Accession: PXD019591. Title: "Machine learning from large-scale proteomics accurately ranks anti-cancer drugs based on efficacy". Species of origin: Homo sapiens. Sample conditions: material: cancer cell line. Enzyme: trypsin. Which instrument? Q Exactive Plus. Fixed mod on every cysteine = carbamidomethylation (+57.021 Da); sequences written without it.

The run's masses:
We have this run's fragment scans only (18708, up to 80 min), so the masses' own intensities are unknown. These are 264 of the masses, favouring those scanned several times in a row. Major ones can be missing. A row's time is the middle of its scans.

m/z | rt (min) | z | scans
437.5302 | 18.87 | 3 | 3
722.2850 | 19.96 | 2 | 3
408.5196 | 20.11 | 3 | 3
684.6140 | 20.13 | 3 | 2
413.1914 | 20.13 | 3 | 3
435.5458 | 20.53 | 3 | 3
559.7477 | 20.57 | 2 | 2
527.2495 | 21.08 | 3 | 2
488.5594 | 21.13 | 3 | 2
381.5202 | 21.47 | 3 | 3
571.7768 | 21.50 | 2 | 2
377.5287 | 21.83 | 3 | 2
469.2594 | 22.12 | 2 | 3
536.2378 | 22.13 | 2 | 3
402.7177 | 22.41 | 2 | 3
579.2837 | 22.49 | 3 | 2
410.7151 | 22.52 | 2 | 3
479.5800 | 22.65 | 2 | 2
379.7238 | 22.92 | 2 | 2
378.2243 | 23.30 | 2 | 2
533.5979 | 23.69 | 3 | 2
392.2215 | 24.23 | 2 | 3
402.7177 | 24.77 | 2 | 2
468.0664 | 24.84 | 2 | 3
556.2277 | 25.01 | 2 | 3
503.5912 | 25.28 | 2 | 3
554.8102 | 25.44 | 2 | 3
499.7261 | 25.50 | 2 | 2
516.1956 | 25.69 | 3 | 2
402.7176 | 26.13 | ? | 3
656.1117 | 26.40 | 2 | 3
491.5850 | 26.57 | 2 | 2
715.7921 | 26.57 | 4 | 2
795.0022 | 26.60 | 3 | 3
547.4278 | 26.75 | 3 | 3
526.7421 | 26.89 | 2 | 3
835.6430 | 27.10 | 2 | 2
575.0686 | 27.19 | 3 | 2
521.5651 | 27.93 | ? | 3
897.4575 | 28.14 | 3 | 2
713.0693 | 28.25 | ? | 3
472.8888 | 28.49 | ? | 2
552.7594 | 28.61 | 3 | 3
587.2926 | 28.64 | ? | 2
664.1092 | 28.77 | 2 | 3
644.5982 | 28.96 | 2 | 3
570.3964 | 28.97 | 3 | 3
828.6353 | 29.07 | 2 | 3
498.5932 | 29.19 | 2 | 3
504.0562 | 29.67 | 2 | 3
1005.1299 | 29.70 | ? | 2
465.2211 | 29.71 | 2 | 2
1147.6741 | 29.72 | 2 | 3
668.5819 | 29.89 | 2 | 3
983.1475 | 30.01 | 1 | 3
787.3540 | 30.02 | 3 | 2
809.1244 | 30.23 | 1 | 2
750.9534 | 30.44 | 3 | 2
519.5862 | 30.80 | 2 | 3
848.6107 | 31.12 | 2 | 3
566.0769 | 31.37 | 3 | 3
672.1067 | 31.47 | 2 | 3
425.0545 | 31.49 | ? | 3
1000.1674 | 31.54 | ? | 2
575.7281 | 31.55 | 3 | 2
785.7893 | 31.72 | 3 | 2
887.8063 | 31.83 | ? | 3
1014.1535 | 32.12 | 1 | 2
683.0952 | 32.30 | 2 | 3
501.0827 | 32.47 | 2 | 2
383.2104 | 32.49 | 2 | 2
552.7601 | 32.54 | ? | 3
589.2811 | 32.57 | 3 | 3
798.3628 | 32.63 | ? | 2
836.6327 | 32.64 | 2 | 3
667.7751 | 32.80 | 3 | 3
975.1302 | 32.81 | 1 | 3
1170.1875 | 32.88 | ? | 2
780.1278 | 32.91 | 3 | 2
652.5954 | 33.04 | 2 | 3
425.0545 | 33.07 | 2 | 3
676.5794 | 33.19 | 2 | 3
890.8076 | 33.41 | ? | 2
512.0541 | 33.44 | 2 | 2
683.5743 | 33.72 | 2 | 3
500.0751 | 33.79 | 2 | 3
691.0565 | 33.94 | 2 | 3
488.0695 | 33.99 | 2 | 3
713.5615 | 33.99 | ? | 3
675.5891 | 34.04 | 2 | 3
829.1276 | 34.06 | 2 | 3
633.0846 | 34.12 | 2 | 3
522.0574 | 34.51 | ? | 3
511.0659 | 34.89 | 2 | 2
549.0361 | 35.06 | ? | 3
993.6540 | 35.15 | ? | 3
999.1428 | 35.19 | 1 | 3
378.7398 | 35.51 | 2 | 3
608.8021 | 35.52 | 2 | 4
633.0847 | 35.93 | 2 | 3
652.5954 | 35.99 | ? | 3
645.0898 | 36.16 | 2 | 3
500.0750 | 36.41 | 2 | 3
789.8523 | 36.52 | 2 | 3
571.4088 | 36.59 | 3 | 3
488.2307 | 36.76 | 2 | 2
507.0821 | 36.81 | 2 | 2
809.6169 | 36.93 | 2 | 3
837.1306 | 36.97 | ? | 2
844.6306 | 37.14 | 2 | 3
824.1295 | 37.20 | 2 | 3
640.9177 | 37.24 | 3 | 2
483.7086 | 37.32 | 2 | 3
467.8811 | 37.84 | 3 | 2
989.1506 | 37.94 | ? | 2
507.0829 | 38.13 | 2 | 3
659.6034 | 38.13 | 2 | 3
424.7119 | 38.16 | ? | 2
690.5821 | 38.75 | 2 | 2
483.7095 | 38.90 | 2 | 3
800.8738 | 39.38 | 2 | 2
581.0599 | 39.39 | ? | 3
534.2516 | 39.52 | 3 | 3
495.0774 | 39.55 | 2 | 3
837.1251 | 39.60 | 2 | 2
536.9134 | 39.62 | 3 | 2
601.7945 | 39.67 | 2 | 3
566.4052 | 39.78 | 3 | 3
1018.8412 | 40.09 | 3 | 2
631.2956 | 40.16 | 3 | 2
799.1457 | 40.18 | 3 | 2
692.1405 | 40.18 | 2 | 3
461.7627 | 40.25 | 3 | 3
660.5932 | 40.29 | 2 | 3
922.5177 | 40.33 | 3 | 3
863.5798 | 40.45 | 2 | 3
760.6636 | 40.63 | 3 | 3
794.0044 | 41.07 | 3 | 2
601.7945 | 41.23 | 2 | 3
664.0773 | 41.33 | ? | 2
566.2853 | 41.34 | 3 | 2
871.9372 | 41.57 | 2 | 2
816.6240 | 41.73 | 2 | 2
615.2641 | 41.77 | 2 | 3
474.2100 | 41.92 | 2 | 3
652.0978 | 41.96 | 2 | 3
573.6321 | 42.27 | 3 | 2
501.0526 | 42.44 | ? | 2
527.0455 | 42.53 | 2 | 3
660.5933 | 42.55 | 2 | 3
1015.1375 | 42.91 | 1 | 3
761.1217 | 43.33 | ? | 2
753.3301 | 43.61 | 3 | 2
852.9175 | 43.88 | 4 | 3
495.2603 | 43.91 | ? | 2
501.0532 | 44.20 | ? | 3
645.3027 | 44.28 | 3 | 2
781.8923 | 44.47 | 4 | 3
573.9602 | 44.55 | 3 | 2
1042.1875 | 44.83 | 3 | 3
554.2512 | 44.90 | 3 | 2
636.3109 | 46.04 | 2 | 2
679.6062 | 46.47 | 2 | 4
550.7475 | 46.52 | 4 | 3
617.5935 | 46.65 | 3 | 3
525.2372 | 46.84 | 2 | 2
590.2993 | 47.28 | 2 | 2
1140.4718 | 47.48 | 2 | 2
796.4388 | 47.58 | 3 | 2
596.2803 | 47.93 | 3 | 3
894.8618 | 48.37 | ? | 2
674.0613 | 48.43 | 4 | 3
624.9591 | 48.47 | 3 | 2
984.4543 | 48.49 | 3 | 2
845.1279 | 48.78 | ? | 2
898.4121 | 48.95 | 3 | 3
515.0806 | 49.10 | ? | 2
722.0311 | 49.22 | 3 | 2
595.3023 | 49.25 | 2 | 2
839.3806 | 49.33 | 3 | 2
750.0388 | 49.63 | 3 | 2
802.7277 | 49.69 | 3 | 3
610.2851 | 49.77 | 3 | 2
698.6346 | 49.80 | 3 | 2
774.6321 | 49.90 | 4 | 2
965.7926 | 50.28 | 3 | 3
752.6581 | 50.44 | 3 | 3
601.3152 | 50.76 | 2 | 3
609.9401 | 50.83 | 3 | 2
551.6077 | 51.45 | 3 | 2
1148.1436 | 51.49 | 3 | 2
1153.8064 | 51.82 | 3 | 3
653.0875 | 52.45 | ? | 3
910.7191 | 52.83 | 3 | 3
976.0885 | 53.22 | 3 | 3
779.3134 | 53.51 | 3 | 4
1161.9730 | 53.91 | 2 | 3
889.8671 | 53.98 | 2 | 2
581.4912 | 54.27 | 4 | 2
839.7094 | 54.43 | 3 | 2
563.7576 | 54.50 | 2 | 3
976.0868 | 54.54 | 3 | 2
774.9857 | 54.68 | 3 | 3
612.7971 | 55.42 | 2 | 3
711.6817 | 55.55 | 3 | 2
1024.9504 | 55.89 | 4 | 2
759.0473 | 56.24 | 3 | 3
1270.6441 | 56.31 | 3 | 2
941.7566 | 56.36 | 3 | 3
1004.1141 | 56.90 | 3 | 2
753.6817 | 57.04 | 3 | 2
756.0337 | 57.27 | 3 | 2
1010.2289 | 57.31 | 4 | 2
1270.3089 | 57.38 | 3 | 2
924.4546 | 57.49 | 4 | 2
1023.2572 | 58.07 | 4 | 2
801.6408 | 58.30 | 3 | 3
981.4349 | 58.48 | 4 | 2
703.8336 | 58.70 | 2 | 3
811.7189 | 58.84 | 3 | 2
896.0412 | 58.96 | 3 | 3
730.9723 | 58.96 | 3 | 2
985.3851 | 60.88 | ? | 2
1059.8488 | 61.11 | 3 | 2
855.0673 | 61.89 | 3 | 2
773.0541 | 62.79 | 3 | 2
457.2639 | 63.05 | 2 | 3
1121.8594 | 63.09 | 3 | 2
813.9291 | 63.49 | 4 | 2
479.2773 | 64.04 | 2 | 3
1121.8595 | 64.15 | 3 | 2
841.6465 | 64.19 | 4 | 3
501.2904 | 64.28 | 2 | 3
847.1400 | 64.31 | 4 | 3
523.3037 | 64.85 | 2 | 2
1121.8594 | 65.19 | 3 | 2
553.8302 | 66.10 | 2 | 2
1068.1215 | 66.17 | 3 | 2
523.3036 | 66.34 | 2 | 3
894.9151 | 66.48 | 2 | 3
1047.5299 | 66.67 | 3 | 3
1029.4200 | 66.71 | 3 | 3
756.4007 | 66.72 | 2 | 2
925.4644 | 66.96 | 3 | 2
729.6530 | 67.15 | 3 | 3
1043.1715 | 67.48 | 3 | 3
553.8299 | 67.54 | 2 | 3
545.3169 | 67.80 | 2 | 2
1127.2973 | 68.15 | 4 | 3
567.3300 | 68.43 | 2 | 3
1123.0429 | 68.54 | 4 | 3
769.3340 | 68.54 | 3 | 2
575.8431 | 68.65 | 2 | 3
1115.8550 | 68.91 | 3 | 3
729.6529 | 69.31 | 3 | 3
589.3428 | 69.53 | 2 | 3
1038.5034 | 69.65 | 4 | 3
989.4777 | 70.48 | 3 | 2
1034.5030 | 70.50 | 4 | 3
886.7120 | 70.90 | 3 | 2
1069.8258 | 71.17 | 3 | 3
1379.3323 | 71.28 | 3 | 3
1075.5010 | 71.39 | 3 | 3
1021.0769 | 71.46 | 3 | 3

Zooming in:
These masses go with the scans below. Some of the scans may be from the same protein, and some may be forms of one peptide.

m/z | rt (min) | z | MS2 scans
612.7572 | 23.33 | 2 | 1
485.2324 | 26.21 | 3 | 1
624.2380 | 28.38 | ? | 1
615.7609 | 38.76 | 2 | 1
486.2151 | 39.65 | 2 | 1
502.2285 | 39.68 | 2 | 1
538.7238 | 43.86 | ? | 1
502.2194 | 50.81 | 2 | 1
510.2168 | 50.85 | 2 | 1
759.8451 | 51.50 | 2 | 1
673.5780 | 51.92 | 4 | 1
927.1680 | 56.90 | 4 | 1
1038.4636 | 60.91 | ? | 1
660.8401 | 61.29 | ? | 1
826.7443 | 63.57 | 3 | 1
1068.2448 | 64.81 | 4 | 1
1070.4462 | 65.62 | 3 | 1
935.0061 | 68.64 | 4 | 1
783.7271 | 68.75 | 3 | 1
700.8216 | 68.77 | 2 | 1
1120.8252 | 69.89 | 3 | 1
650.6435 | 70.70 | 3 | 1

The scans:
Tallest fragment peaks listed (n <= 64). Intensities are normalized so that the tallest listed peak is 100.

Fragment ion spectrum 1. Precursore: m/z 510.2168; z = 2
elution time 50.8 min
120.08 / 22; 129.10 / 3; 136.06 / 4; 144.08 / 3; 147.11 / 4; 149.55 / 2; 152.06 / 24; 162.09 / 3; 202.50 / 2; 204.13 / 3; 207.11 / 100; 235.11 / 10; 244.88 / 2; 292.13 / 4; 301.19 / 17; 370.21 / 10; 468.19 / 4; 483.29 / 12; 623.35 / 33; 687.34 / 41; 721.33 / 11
Fragment matches:
m/z 147.11: y1 +K
m/z 204.13: y2 +G
m/z 301.19: y3 +P
m/z 468.19: y4 +S[Phospho]
m/z 235.11: b2 +SF
m/z 292.13: b3 +G
m/z 129.10: y1-H2O
m/z 370.21: y4-H3PO4
m/z 483.29: y5-H3PO4
m/z 687.34: y7-H3PO4
m/z 721.33: y7-CH4SO
m/z 207.11: a2
m/z 120.08: immonium F
Peptide matches:
  SFGM[Oxidation]LS[Phospho]PGK (confident, 99%)

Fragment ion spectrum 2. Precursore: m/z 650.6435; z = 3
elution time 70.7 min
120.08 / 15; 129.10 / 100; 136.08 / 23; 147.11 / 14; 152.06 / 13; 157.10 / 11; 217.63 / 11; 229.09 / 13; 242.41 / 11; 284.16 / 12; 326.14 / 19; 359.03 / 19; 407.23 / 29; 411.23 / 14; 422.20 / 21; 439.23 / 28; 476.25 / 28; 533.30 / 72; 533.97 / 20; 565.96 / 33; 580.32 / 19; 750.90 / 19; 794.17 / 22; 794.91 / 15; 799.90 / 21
Fragment matches: none made
Peptide matches: unidentified

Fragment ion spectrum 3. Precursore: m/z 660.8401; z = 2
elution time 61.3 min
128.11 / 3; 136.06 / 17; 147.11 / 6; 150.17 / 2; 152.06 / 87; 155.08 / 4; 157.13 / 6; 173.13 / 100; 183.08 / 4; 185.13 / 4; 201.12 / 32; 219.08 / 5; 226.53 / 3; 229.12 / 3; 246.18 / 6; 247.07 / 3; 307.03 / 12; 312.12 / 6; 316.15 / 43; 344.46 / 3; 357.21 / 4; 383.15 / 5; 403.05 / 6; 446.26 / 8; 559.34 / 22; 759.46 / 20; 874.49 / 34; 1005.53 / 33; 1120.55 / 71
Fragment matches:
m/z 147.11: y1 +K
m/z 246.18: y2 +V
m/z 446.26: y4 +AE
m/z 559.34: y5 +I
m/z 759.46: y7 +SI
m/z 874.49: y8 +D
m/z 1005.53: y9 +M
m/z 1120.55: y10 +D
m/z 201.12: b2 +SL
m/z 316.15: b3 +D
m/z 357.21: y3-H2O
m/z 173.13: a2
m/z 157.13: internal IA-CO
m/z 185.13: internal IA
m/z 219.08: internal DM-CO
m/z 229.12: internal LD
m/z 247.07: internal DM
Peptide matches:
  SLDMDSIIAEVK (confident, 99%)

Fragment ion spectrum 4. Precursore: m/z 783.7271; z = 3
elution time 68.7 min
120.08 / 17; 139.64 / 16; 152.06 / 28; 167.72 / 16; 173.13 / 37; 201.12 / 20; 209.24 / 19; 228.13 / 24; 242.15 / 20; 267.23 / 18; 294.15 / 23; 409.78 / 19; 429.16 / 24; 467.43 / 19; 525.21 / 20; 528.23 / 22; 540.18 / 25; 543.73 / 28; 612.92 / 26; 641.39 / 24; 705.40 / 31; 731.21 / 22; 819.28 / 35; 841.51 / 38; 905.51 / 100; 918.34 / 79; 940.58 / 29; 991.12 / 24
Fragment matches:
m/z 294.15: y2 +M[Oxidation]K
m/z 705.40: y6
m/z 905.51: y8 +SL
m/z 819.28: b7
m/z 918.34: b8 +V
m/z 841.51: y8-CH4SO
m/z 940.58: y9-CH4SO
m/z 429.16: internal PSED
Peptide matches:
  QDM[Oxidation]PSEDVVSLQVSLINLAM[Oxidation]K (fairly confident, 90%)

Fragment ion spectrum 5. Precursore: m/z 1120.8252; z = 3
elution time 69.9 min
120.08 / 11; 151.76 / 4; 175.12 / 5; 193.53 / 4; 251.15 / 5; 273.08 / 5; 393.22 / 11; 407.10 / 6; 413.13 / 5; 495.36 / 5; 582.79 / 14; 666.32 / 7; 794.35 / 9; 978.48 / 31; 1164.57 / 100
Fragment matches:
m/z 175.12: y1 +R
m/z 393.22: y3 +AF
m/z 1164.57: y10
m/z 582.79: y10^2
m/z 251.15: b2 +LH
m/z 978.48: b9
m/z 120.08: immonium F
Peptide matches:
  LHAVDEELASS[Phospho]PVCMDSFQPMDDSLIAFR (tentative, 40%)
  LHAVDEELASSPVCMDS[Phospho]FQPMDDSLIAFR (doubtful, 10%)
  LHAVDEELAS[Phospho]SPVCMDSFQPMDDSLIAFR (doubtful, 10%)
The doubt is over which residue is modified.

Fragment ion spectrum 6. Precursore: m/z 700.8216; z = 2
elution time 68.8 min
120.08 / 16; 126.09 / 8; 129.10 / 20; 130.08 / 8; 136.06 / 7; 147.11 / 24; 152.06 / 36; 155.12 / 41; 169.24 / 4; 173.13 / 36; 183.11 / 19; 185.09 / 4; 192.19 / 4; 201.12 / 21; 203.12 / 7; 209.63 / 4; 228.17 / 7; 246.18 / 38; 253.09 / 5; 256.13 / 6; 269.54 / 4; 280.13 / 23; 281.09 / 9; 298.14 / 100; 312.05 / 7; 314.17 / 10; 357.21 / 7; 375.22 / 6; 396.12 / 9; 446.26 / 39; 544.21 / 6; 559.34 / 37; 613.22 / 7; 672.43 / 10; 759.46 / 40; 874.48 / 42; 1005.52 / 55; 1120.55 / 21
Against scan 3, the neutral mass is about 79.96 Da heavier. Recurring here: that scan's y1, y2, y4, y5, y7, y8, y9 and y10. Shifted by that mass: scan 3's b2 to 281.09, b3 to 396.12.
Fragment matches:
m/z 147.11: y1 +K
m/z 246.18: y2 +V
m/z 375.22: y3 +E
m/z 446.26: y4 +A
m/z 559.34: y5 +I
m/z 672.43: y6 +I
m/z 759.46: y7 +S
m/z 874.48: y8 +D
m/z 1005.52: y9 +M
m/z 1120.55: y10 +D
m/z 281.09: b2 +S[Phospho]L
m/z 396.12: b3 +D
m/z 129.10: y1-H2O
m/z 130.08: y1-NH3
m/z 228.17: y2-H2O
m/z 357.21: y3-H2O
m/z 183.11: b2-H3PO4
m/z 298.14: b3-H3PO4
m/z 544.21: b5-H3PO4
m/z 253.09: a2
m/z 173.13: internal SI-CO
m/z 201.12: internal SI
m/z 314.17: internal IAE
Peptide matches:
  S[Phospho]LDMDSIIAEVK (confident, 99%)

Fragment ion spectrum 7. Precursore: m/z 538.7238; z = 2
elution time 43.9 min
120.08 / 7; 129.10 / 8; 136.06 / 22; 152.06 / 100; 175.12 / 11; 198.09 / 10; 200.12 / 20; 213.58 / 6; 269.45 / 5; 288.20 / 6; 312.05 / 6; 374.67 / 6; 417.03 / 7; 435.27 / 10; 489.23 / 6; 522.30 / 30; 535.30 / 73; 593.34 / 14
Fragment matches:
m/z 175.12: y1 +R
m/z 288.20: y2 +L
m/z 435.27: y3 +F
m/z 522.30: y4 +S
m/z 593.34: y5 +A
m/z 120.08: immonium F
Peptide matches:
  S[Phospho]DSNASFLR (tentative, 60%)
  SDS[Phospho]NASFLR (doubtful, 35%)
The doubt is over which residue is modified.

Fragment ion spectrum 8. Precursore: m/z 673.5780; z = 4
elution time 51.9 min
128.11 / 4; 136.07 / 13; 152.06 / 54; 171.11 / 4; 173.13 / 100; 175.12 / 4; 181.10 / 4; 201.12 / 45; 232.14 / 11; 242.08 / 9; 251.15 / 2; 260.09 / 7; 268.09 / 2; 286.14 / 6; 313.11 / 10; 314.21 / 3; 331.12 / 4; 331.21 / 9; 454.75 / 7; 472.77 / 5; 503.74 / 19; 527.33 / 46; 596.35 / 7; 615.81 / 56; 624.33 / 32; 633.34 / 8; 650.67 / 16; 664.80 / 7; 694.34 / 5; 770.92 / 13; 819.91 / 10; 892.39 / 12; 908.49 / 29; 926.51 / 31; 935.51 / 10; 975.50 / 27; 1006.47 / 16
Fragment matches:
m/z 175.12: y1 +R
m/z 232.14: y2 +G
m/z 331.21: y3 +V
m/z 527.33: y5 +PV
m/z 1006.47: y9
m/z 503.74: y9^2
m/z 201.12: b2 +SL
m/z 314.21: b3 +L
m/z 596.35: y6-H3PO4
m/z 892.39: y8-NH3
m/z 908.49: y9-H3PO4
m/z 454.75: y9-H3PO4^2
m/z 819.91: y15-H3PO4^2
m/z 975.50: y18-H3PO4^2
m/z 173.13: a2
m/z 171.11: internal LG
m/z 242.08: internal GDS-H2O
m/z 251.15: internal LH
m/z 260.09: internal GDS
m/z 286.14: internal LGD
m/z 331.12: internal GDSA
Peptide matches:
  SLLGDSAPTLHLNKGT[Phospho]PSQS[Phospho]PVVGR (tentative, 60%)
  SLLGDSAPT[Phospho]LHLNKGTPSQS[Phospho]PVVGR (doubtful, 15%)
  SLLGDS[Phospho]APTLHLNKGTPSQS[Phospho]PVVGR (doubtful, 10%)
The doubt is over which residue is modified.

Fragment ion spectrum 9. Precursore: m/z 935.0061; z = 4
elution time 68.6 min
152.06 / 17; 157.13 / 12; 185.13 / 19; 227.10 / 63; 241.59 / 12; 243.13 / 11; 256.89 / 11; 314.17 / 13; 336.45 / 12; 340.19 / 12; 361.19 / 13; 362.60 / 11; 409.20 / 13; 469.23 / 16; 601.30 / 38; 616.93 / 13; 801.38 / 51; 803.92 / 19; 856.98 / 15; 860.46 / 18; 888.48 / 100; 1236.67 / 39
Fragment matches:
m/z 888.48: y16^2
m/z 185.13: b2 +IA
m/z 314.17: b3 +E
m/z 1236.67: b11
m/z 803.92: b14^2 +QQN
m/z 860.46: b15^2 +I
m/z 157.13: a2
m/z 227.10: internal PE
m/z 243.13: internal EL
m/z 340.19: internal EIP
m/z 469.23: internal EIPE
Peptide matches:
  IAELEM[Oxidation]GLLHLQQNIEIPEISLPIHPM[Oxidation]ITNVAK (tentative, 60%)

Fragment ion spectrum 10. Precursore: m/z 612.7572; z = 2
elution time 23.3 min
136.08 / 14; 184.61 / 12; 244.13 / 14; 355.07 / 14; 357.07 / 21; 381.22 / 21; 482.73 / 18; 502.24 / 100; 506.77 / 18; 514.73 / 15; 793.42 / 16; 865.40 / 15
Fragment matches:
m/z 381.22: y3 +PHK
m/z 244.13: b3 +SGV
Peptide matches:
  SGVTNMSS[Phospho]PHK (tentative, 45%)
  SGVTNMS[Phospho]SPHK (doubtful, 10%)
  SGVT[Phospho]NMSSPHK (doubtful, 5%)
The doubt is over which residue is modified.

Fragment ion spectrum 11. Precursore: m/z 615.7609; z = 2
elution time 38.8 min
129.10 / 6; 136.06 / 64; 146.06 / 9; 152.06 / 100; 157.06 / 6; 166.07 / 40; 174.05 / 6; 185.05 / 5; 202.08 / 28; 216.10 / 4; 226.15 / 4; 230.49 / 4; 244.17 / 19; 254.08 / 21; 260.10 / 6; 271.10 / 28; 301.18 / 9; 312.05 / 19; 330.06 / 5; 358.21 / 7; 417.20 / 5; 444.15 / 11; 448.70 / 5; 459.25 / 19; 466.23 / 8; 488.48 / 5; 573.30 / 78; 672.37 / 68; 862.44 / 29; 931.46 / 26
Fragment matches:
m/z 244.17: y2 +PK
m/z 862.44: y7
m/z 202.08: b2 +NS
m/z 129.10: y1-H2O
m/z 226.15: y2-H2O
m/z 931.46: y8-H3PO4
m/z 466.23: y8-H3PO4^2
m/z 185.05: b2-NH3
m/z 271.10: b3-H3PO4
Peptide matches:
  NSS[Phospho]NT[Phospho]LPIPK (fairly confident, 90%)

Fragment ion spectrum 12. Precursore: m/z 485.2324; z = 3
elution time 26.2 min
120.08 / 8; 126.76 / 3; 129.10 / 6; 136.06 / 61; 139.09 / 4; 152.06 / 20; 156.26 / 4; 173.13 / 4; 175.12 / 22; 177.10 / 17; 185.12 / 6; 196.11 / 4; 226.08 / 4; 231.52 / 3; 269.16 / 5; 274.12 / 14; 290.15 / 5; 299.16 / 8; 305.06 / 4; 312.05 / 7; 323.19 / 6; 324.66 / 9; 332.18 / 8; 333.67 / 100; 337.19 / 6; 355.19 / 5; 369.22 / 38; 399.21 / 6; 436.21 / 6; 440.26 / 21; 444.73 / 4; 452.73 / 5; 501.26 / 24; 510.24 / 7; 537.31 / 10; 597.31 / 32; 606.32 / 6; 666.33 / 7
Fragment matches:
m/z 175.12: y1 +R
m/z 369.22: y3 +PP
m/z 185.12: y3^2
m/z 440.26: y4 +A
m/z 537.31: y5 +P
m/z 269.16: y5^2
m/z 355.19: b3 +KPE
m/z 606.32: b6 +PPG
m/z 332.18: y7-H3PO4^2
m/z 452.73: y10-H3PO4^2
m/z 501.26: y11-H3PO4^2
m/z 337.19: b3-H2O
Peptide matches:
  KPEPPGSGS[Phospho]PAPPR (fairly confident, 90%)
  KPEPPGS[Phospho]GSPAPPR (doubtful, 10%)
The doubt is over which residue is modified.

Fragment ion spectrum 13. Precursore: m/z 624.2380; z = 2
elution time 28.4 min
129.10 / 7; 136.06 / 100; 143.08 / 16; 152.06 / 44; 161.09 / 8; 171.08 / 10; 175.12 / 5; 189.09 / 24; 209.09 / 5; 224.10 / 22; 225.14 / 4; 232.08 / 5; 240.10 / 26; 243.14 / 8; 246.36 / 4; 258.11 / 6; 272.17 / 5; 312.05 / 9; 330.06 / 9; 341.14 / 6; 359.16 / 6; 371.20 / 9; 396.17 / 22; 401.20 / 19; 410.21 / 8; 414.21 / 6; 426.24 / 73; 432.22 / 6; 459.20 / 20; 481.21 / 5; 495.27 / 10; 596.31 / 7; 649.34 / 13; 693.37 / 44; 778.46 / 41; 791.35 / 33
Fragment matches:
m/z 175.12: y1 +R
m/z 272.17: y2 +P
m/z 426.24: y4 +PG
m/z 791.35: y7 +PTS[Phospho]
m/z 396.17: y7^2
m/z 189.09: b2 +ST
m/z 495.27: y5-H3PO4
m/z 596.31: y6-H3PO4
m/z 693.37: y7-H3PO4
m/z 481.21: y9-H3PO4^2
m/z 171.08: b2-H2O
m/z 258.11: b3-H2O
m/z 359.16: b4-H3PO4
m/z 161.09: a2
Peptide matches:
  STST[Phospho]PTS[Phospho]PGPR (tentative, 60%)
  STS[Phospho]TPTS[Phospho]PGPR (doubtful, 35%)
The doubt is over which residue is modified.

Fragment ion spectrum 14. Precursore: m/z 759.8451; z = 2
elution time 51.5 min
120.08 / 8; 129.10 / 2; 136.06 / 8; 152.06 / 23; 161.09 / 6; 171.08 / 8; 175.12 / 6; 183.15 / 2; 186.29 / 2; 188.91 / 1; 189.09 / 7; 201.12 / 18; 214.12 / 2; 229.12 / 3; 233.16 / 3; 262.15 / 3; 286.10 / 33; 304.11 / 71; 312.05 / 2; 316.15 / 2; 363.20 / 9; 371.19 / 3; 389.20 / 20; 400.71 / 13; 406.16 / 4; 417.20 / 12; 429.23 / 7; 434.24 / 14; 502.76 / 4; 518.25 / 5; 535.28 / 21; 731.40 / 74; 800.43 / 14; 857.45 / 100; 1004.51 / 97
Fragment matches:
m/z 175.12: y1 +R
m/z 262.15: y2 +S
m/z 363.20: y3 +T
m/z 434.24: y4 +A
m/z 535.28: y5 +T
m/z 731.40: y7 +PV
m/z 189.09: b2 +TS
m/z 304.11: b3 +D
m/z 417.20: b4 +I
m/z 518.25: y5-NH3
m/z 800.43: y8-H3PO4
m/z 400.71: y8-H3PO4^2
m/z 857.45: y9-H3PO4
m/z 429.23: y9-H3PO4^2
m/z 1004.51: y10-H3PO4
m/z 502.76: y10-H3PO4^2
m/z 171.08: b2-H2O
m/z 286.10: b3-H2O
m/z 161.09: a2
m/z 389.20: a4
m/z 201.12: internal VT
m/z 229.12: internal DI
m/z 316.15: internal SDI
m/z 120.08: immonium F
Peptide matches:
  TSDIFGS[Phospho]PVTATSR (confident, 99%)

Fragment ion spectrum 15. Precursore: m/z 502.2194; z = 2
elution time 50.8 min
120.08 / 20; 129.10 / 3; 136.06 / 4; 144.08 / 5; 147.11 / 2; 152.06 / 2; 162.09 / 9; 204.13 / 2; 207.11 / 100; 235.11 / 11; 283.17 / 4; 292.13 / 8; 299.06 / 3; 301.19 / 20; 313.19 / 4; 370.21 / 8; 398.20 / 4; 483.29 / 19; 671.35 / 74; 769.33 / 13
Against scan 1, this peptide measures about 15.99 Da lighter. Recurring here: that scan's b2, b3, y1, y2 and y3.
Fragment matches:
m/z 147.11: y1 +K
m/z 204.13: y2 +G
m/z 301.19: y3 +P
m/z 769.33: y7
m/z 235.11: b2 +SF
m/z 292.13: b3 +G
m/z 129.10: y1-H2O
m/z 283.17: y3-H2O
m/z 370.21: y4-H3PO4
m/z 483.29: y5-H3PO4
m/z 671.35: y7-H3PO4
m/z 207.11: a2
m/z 120.08: immonium F
Peptide matches:
  SFGMLS[Phospho]PGK (confident, 99%)

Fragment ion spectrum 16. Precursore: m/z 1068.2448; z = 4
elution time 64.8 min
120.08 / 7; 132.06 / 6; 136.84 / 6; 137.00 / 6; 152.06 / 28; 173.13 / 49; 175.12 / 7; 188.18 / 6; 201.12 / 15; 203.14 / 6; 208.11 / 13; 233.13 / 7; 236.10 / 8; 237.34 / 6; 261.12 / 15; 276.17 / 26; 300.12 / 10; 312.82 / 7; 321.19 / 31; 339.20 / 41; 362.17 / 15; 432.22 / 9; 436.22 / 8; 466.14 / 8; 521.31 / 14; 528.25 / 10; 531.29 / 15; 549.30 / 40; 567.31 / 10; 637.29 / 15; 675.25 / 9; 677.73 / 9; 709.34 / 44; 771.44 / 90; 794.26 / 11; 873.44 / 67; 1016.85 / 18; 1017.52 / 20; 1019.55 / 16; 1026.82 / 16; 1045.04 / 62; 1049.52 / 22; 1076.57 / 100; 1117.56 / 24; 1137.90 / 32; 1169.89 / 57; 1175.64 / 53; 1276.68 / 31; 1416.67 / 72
Fragment matches:
m/z 175.12: y1 +R
m/z 276.17: y2 +T
m/z 771.44: y7
m/z 1019.55: y9 +FT
m/z 1076.57: y10 +G
m/z 1175.64: y11 +V
m/z 1276.68: y12 +T
m/z 1045.04: y20^2
m/z 201.12: b2 +TV
m/z 567.31: b6-H3PO4
m/z 173.13: a2
m/z 120.08: immonium F
Peptide matches:
  TVSS[Phospho]PIPY[Phospho]TPS[Phospho]PSSSRPISPGLSYASHTVGFTPPTSLTR (doubtful, 15%)
  TVSS[Phospho]PIPY[Phospho]TPSPSSSRPIS[Phospho]PGLSYASHTVGFTPPTSLTR (doubtful, 15%)
  TVSS[Phospho]PIPY[Phospho]T[Phospho]PSPSSSRPISPGLSYASHTVGFTPPTSLTR (doubtful, 10%)
  TVS[Phospho]S[Phospho]PIPYTPS[Phospho]PSSSRPISPGLSYASHTVGFTPPTSLTR (doubtful, 5%)
The doubt is over which residue is modified.

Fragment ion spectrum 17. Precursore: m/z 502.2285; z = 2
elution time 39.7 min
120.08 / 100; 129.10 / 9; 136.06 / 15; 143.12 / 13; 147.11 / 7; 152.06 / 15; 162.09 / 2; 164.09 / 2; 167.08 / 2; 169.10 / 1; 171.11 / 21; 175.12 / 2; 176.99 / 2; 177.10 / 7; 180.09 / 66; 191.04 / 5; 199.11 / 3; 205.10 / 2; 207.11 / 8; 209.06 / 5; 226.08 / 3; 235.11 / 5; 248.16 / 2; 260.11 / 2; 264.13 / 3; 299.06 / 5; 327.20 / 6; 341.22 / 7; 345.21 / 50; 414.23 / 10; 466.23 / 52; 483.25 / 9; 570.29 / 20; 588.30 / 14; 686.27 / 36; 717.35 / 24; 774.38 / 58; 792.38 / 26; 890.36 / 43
Fragment matches:
m/z 147.11: y1 +K
m/z 248.16: y2 +T
m/z 345.21: y3 +P
m/z 686.27: y6 +SSS[Phospho]
m/z 890.36: y8 +GF
m/z 171.11: b2 +LG
m/z 129.10: y1-H2O
m/z 327.20: y3-H2O
m/z 414.23: y4-H3PO4
m/z 588.30: y6-H3PO4
m/z 792.38: y8-H3PO4
m/z 143.12: a2
m/z 177.10: internal GF-CO
m/z 199.11: internal PT
m/z 205.10: internal GF
m/z 207.11: internal FS-CO
m/z 235.11: internal FS
m/z 120.08: immonium F
Peptide matches:
  LGFSSS[Phospho]PTK (fairly confident, 85%)
  LGFS[Phospho]SSPTK (doubtful, 5%)
The doubt is over which residue is modified.

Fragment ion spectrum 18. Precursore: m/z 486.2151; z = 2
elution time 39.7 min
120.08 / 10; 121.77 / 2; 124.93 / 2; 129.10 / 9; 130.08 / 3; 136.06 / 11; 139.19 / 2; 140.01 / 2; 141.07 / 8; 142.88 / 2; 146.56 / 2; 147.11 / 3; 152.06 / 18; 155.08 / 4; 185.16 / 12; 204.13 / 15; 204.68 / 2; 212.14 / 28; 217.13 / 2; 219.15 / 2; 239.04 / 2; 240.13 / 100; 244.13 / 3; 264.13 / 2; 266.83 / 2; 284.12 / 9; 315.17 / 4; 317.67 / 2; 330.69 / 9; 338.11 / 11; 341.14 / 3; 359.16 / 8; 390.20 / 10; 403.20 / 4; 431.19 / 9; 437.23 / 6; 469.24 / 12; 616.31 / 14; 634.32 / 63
Fragment matches:
m/z 147.11: y1 +K
m/z 204.13: y2 +G
m/z 390.20: y4 +GE
m/z 244.13: y5^2 +P
m/z 634.32: y6 +F
m/z 317.67: y6^2
m/z 239.04: b2 +S[Phospho]A
m/z 338.11: b3 +V
m/z 129.10: y1-H2O
m/z 130.08: y1-NH3
m/z 315.17: y3-H2O
m/z 469.24: y5-H2O
m/z 616.31: y6-H2O
m/z 141.07: b2-H3PO4
m/z 240.13: b3-H3PO4
m/z 140.01: a1
m/z 437.23: parent-H3PO4^2
m/z 155.08: internal PG
m/z 284.12: internal PGE
m/z 341.14: internal PGEG
m/z 431.19: internal FPGE
m/z 120.08: immonium F
Peptide matches:
  S[Phospho]AVFPGEGK (confident, 99%)

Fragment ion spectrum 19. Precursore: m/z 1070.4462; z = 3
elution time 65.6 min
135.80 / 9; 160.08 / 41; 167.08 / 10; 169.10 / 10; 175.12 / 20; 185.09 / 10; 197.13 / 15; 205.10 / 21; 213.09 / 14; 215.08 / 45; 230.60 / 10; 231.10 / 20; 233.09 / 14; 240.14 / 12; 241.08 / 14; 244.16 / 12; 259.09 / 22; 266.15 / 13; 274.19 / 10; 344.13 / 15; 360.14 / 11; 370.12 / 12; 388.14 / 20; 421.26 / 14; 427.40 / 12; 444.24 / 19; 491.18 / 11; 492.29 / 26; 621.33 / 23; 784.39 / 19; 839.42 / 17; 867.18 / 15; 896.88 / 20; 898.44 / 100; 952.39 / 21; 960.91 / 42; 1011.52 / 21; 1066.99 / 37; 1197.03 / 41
Fragment matches:
m/z 175.12: y1 +R
m/z 274.19: y2 +V
m/z 421.26: y3 +F
m/z 492.29: y4 +A
m/z 621.33: y5 +E
m/z 784.39: y6 +Y
m/z 898.44: y7 +N
m/z 1011.52: y8 +I
m/z 233.09: b2 +MT
m/z 491.18: b4 +EE
m/z 896.88: y15-H3PO4^2
m/z 960.91: y17-H3PO4^2
m/z 1066.99: y19-H3PO4^2
m/z 1197.03: y21-H3PO4^2
m/z 215.08: b2-H2O
m/z 344.13: b3-H2O
m/z 205.10: a2
m/z 213.09: internal TE-H2O
m/z 231.10: internal TE
m/z 241.08: internal EE-H2O
m/z 259.09: internal EE
m/z 360.14: internal TEE
m/z 370.12: internal EEE-H2O
m/z 388.14: internal EEE
Peptide matches:
  MTEEEVEMLVAGHEDS[Phospho]NGCINYEAFVR (confident, 99%)

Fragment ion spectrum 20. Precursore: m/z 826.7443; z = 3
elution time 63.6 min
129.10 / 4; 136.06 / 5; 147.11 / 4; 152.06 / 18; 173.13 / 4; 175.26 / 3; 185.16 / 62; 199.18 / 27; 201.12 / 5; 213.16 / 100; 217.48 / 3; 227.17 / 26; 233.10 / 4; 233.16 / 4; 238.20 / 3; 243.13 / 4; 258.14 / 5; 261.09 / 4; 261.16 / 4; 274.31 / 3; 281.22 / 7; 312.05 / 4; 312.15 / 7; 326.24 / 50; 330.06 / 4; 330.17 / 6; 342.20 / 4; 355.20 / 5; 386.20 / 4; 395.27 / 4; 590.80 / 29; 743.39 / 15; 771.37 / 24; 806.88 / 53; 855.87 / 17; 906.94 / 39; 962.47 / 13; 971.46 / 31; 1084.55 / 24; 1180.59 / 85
Fragment matches:
m/z 147.11: y1 +K
m/z 743.39: y6
m/z 855.87: y14^2
m/z 213.16: b2 +VL
m/z 326.24: b3 +L
m/z 129.10: y1-H2O
m/z 258.14: y2-H2O
m/z 386.20: y3-H2O
m/z 1180.59: y10-H3PO4
m/z 590.80: y10-H3PO4^2
m/z 771.37: y13-H3PO4^2
m/z 806.88: y14-H3PO4^2
m/z 906.94: y16-H3PO4^2
m/z 971.46: y17-H3PO4^2
m/z 1084.55: y19-H3PO4^2
m/z 185.16: a2
m/z 173.13: internal SL-CO
m/z 199.18: internal LL-CO
m/z 201.12: internal SL
m/z 227.17: internal LL
m/z 233.10: internal TM
m/z 243.13: internal IE
m/z 261.09: internal ME
m/z 312.15: internal IES-H2O
m/z 330.17: internal IES
Peptide matches:
  VLLIESLATMEPDS[Phospho]RPELQEK (fairly confident, 90%)

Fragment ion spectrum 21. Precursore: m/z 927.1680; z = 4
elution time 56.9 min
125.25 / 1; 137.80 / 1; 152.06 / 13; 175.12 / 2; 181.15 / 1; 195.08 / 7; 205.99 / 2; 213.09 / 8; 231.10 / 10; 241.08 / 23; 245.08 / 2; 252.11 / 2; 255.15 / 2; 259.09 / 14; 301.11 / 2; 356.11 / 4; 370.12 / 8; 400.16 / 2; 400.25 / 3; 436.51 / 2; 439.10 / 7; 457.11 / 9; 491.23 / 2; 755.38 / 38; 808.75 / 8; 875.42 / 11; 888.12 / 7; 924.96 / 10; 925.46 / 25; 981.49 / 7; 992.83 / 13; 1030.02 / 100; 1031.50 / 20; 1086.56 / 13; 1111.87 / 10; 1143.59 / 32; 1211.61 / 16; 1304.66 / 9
Fragment matches:
m/z 175.12: y1 +R
m/z 755.38: y7
m/z 875.42: y15^2
m/z 924.96: y16^2 +V
m/z 981.49: y17^2 +L
m/z 1030.02: y18^2 +P
m/z 1086.56: y19^2 +L
m/z 1143.59: y20^2 +N
m/z 259.09: b2 +EE
m/z 255.15: y2-NH3
m/z 241.08: b2-H2O
m/z 370.12: b3-H2O
m/z 231.10: a2
m/z 252.11: internal HN
m/z 301.11: internal DGQ
Peptide matches:
  EEEEDGQEGS[Phospho]IHNLPLVTSQRPFYDGPMPTPR (fairly confident, 90%)

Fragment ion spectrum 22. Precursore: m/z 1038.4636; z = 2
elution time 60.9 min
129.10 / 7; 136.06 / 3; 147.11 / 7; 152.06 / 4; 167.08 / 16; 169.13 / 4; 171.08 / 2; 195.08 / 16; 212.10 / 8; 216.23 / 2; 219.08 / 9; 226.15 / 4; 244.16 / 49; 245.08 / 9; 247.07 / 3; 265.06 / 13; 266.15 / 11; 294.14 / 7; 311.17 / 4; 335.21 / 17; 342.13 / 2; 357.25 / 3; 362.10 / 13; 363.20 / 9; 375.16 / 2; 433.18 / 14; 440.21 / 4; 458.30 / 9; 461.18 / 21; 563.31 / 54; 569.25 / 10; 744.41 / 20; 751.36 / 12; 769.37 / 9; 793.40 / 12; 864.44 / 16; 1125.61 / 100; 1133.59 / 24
Fragment matches:
m/z 147.11: y1 +K
m/z 244.16: y2 +P
m/z 357.25: y3 +L
m/z 458.30: y4 +T
m/z 1125.61: y10
m/z 563.31: y10^2
m/z 793.40: y14^2
m/z 247.07: b2 +DM
m/z 362.10: b3 +D
m/z 129.10: y1-H2O
m/z 226.15: y2-H2O
m/z 744.41: y14-H3PO4^2
m/z 219.08: a2
m/z 212.10: internal PN
m/z 245.08: internal DE
m/z 265.06: internal PS[Phospho]
m/z 311.17: internal VPN
m/z 342.13: internal DEP
m/z 440.21: internal PNVE
m/z 461.18: internal PS[Phospho]PV
m/z 569.25: internal PNVEE
Peptide matches:
  DMDEPS[Phospho]PVPNVEEVTLPK (fairly confident, 90%)

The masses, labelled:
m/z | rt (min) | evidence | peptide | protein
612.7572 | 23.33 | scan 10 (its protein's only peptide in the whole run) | SGVTNMSS[Phospho]PHK (only a guess) | TBC1D13, if the peptide is right (rests on one peptide)
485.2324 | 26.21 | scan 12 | KPEPPGSGS[Phospho]PAPPR (site uncertain) | GPATCH8
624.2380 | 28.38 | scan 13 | STST[Phospho]PTS[Phospho]PGPR (site uncertain) | ATXN2L
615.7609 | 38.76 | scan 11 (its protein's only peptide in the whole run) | NSS[Phospho]NT[Phospho]LPIPK | COL17A1 (rests on one peptide)
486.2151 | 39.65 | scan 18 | S[Phospho]AVFPGEGK | PLEKHA6
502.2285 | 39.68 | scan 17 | LGFSSS[Phospho]PTK (site uncertain) | AHNAK2
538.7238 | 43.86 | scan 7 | S[Phospho]DSNASFLR (site uncertain) | ANK2
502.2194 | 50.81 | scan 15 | SFGMLS[Phospho]PGK | AHNAK2
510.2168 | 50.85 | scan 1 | SFGM[Oxidation]LS[Phospho]PGK | AHNAK2
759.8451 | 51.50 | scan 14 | TSDIFGS[Phospho]PVTATSR | JPT2
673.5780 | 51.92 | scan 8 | SLLGDSAPTLHLNKGT[Phospho]PSQS[Phospho]PVVGR (site uncertain) | AGFG1
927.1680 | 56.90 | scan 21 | EEEEDGQEGS[Phospho]IHNLPLVTSQRPFYDGPMPTPR | WDHD1
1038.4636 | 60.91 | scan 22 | DMDEPS[Phospho]PVPNVEEVTLPK | SMARCC2
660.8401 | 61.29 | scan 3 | SLDMDSIIAEVK | KRT8 (or a close relative)
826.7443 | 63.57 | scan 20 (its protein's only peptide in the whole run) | VLLIESLATMEPDS[Phospho]RPELQEK | ECPAS (rests on one peptide)
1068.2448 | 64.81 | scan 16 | TVSS[Phospho]PIPY[Phospho]TPS[Phospho]PSSSRPISPGLSYASHTVGFTPPTSLTR (only a guess) | CCDC6, if the peptide is right
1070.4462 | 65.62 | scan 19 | MTEEEVEMLVAGHEDS[Phospho]NGCINYEAFVR | MYL6
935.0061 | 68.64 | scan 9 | IAELEM[Oxidation]GLLHLQQNIEIPEISLPIHPM[Oxidation]ITNVAK (uncertain) | DYNC1H1, if the peptide is right
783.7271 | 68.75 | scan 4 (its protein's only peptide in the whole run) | QDM[Oxidation]PSEDVVSLQVSLINLAM[Oxidation]K | VPS35 (rests on one peptide)
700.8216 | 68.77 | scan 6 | S[Phospho]LDMDSIIAEVK | KRT8 (or a close relative)
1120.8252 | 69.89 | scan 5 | LHAVDEELASS[Phospho]PVCMDSFQPMDDSLIAFR (only a guess) | GON4L, if the peptide is right
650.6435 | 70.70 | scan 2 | unassigned | -

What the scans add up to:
- Scans 1, 15 and 17: 2 peptides of Protein AHNAK2 (AHNAK2, Q8IVF2). These scans cover residues 4472-4480 and 5702-5710 of its 5795 residues.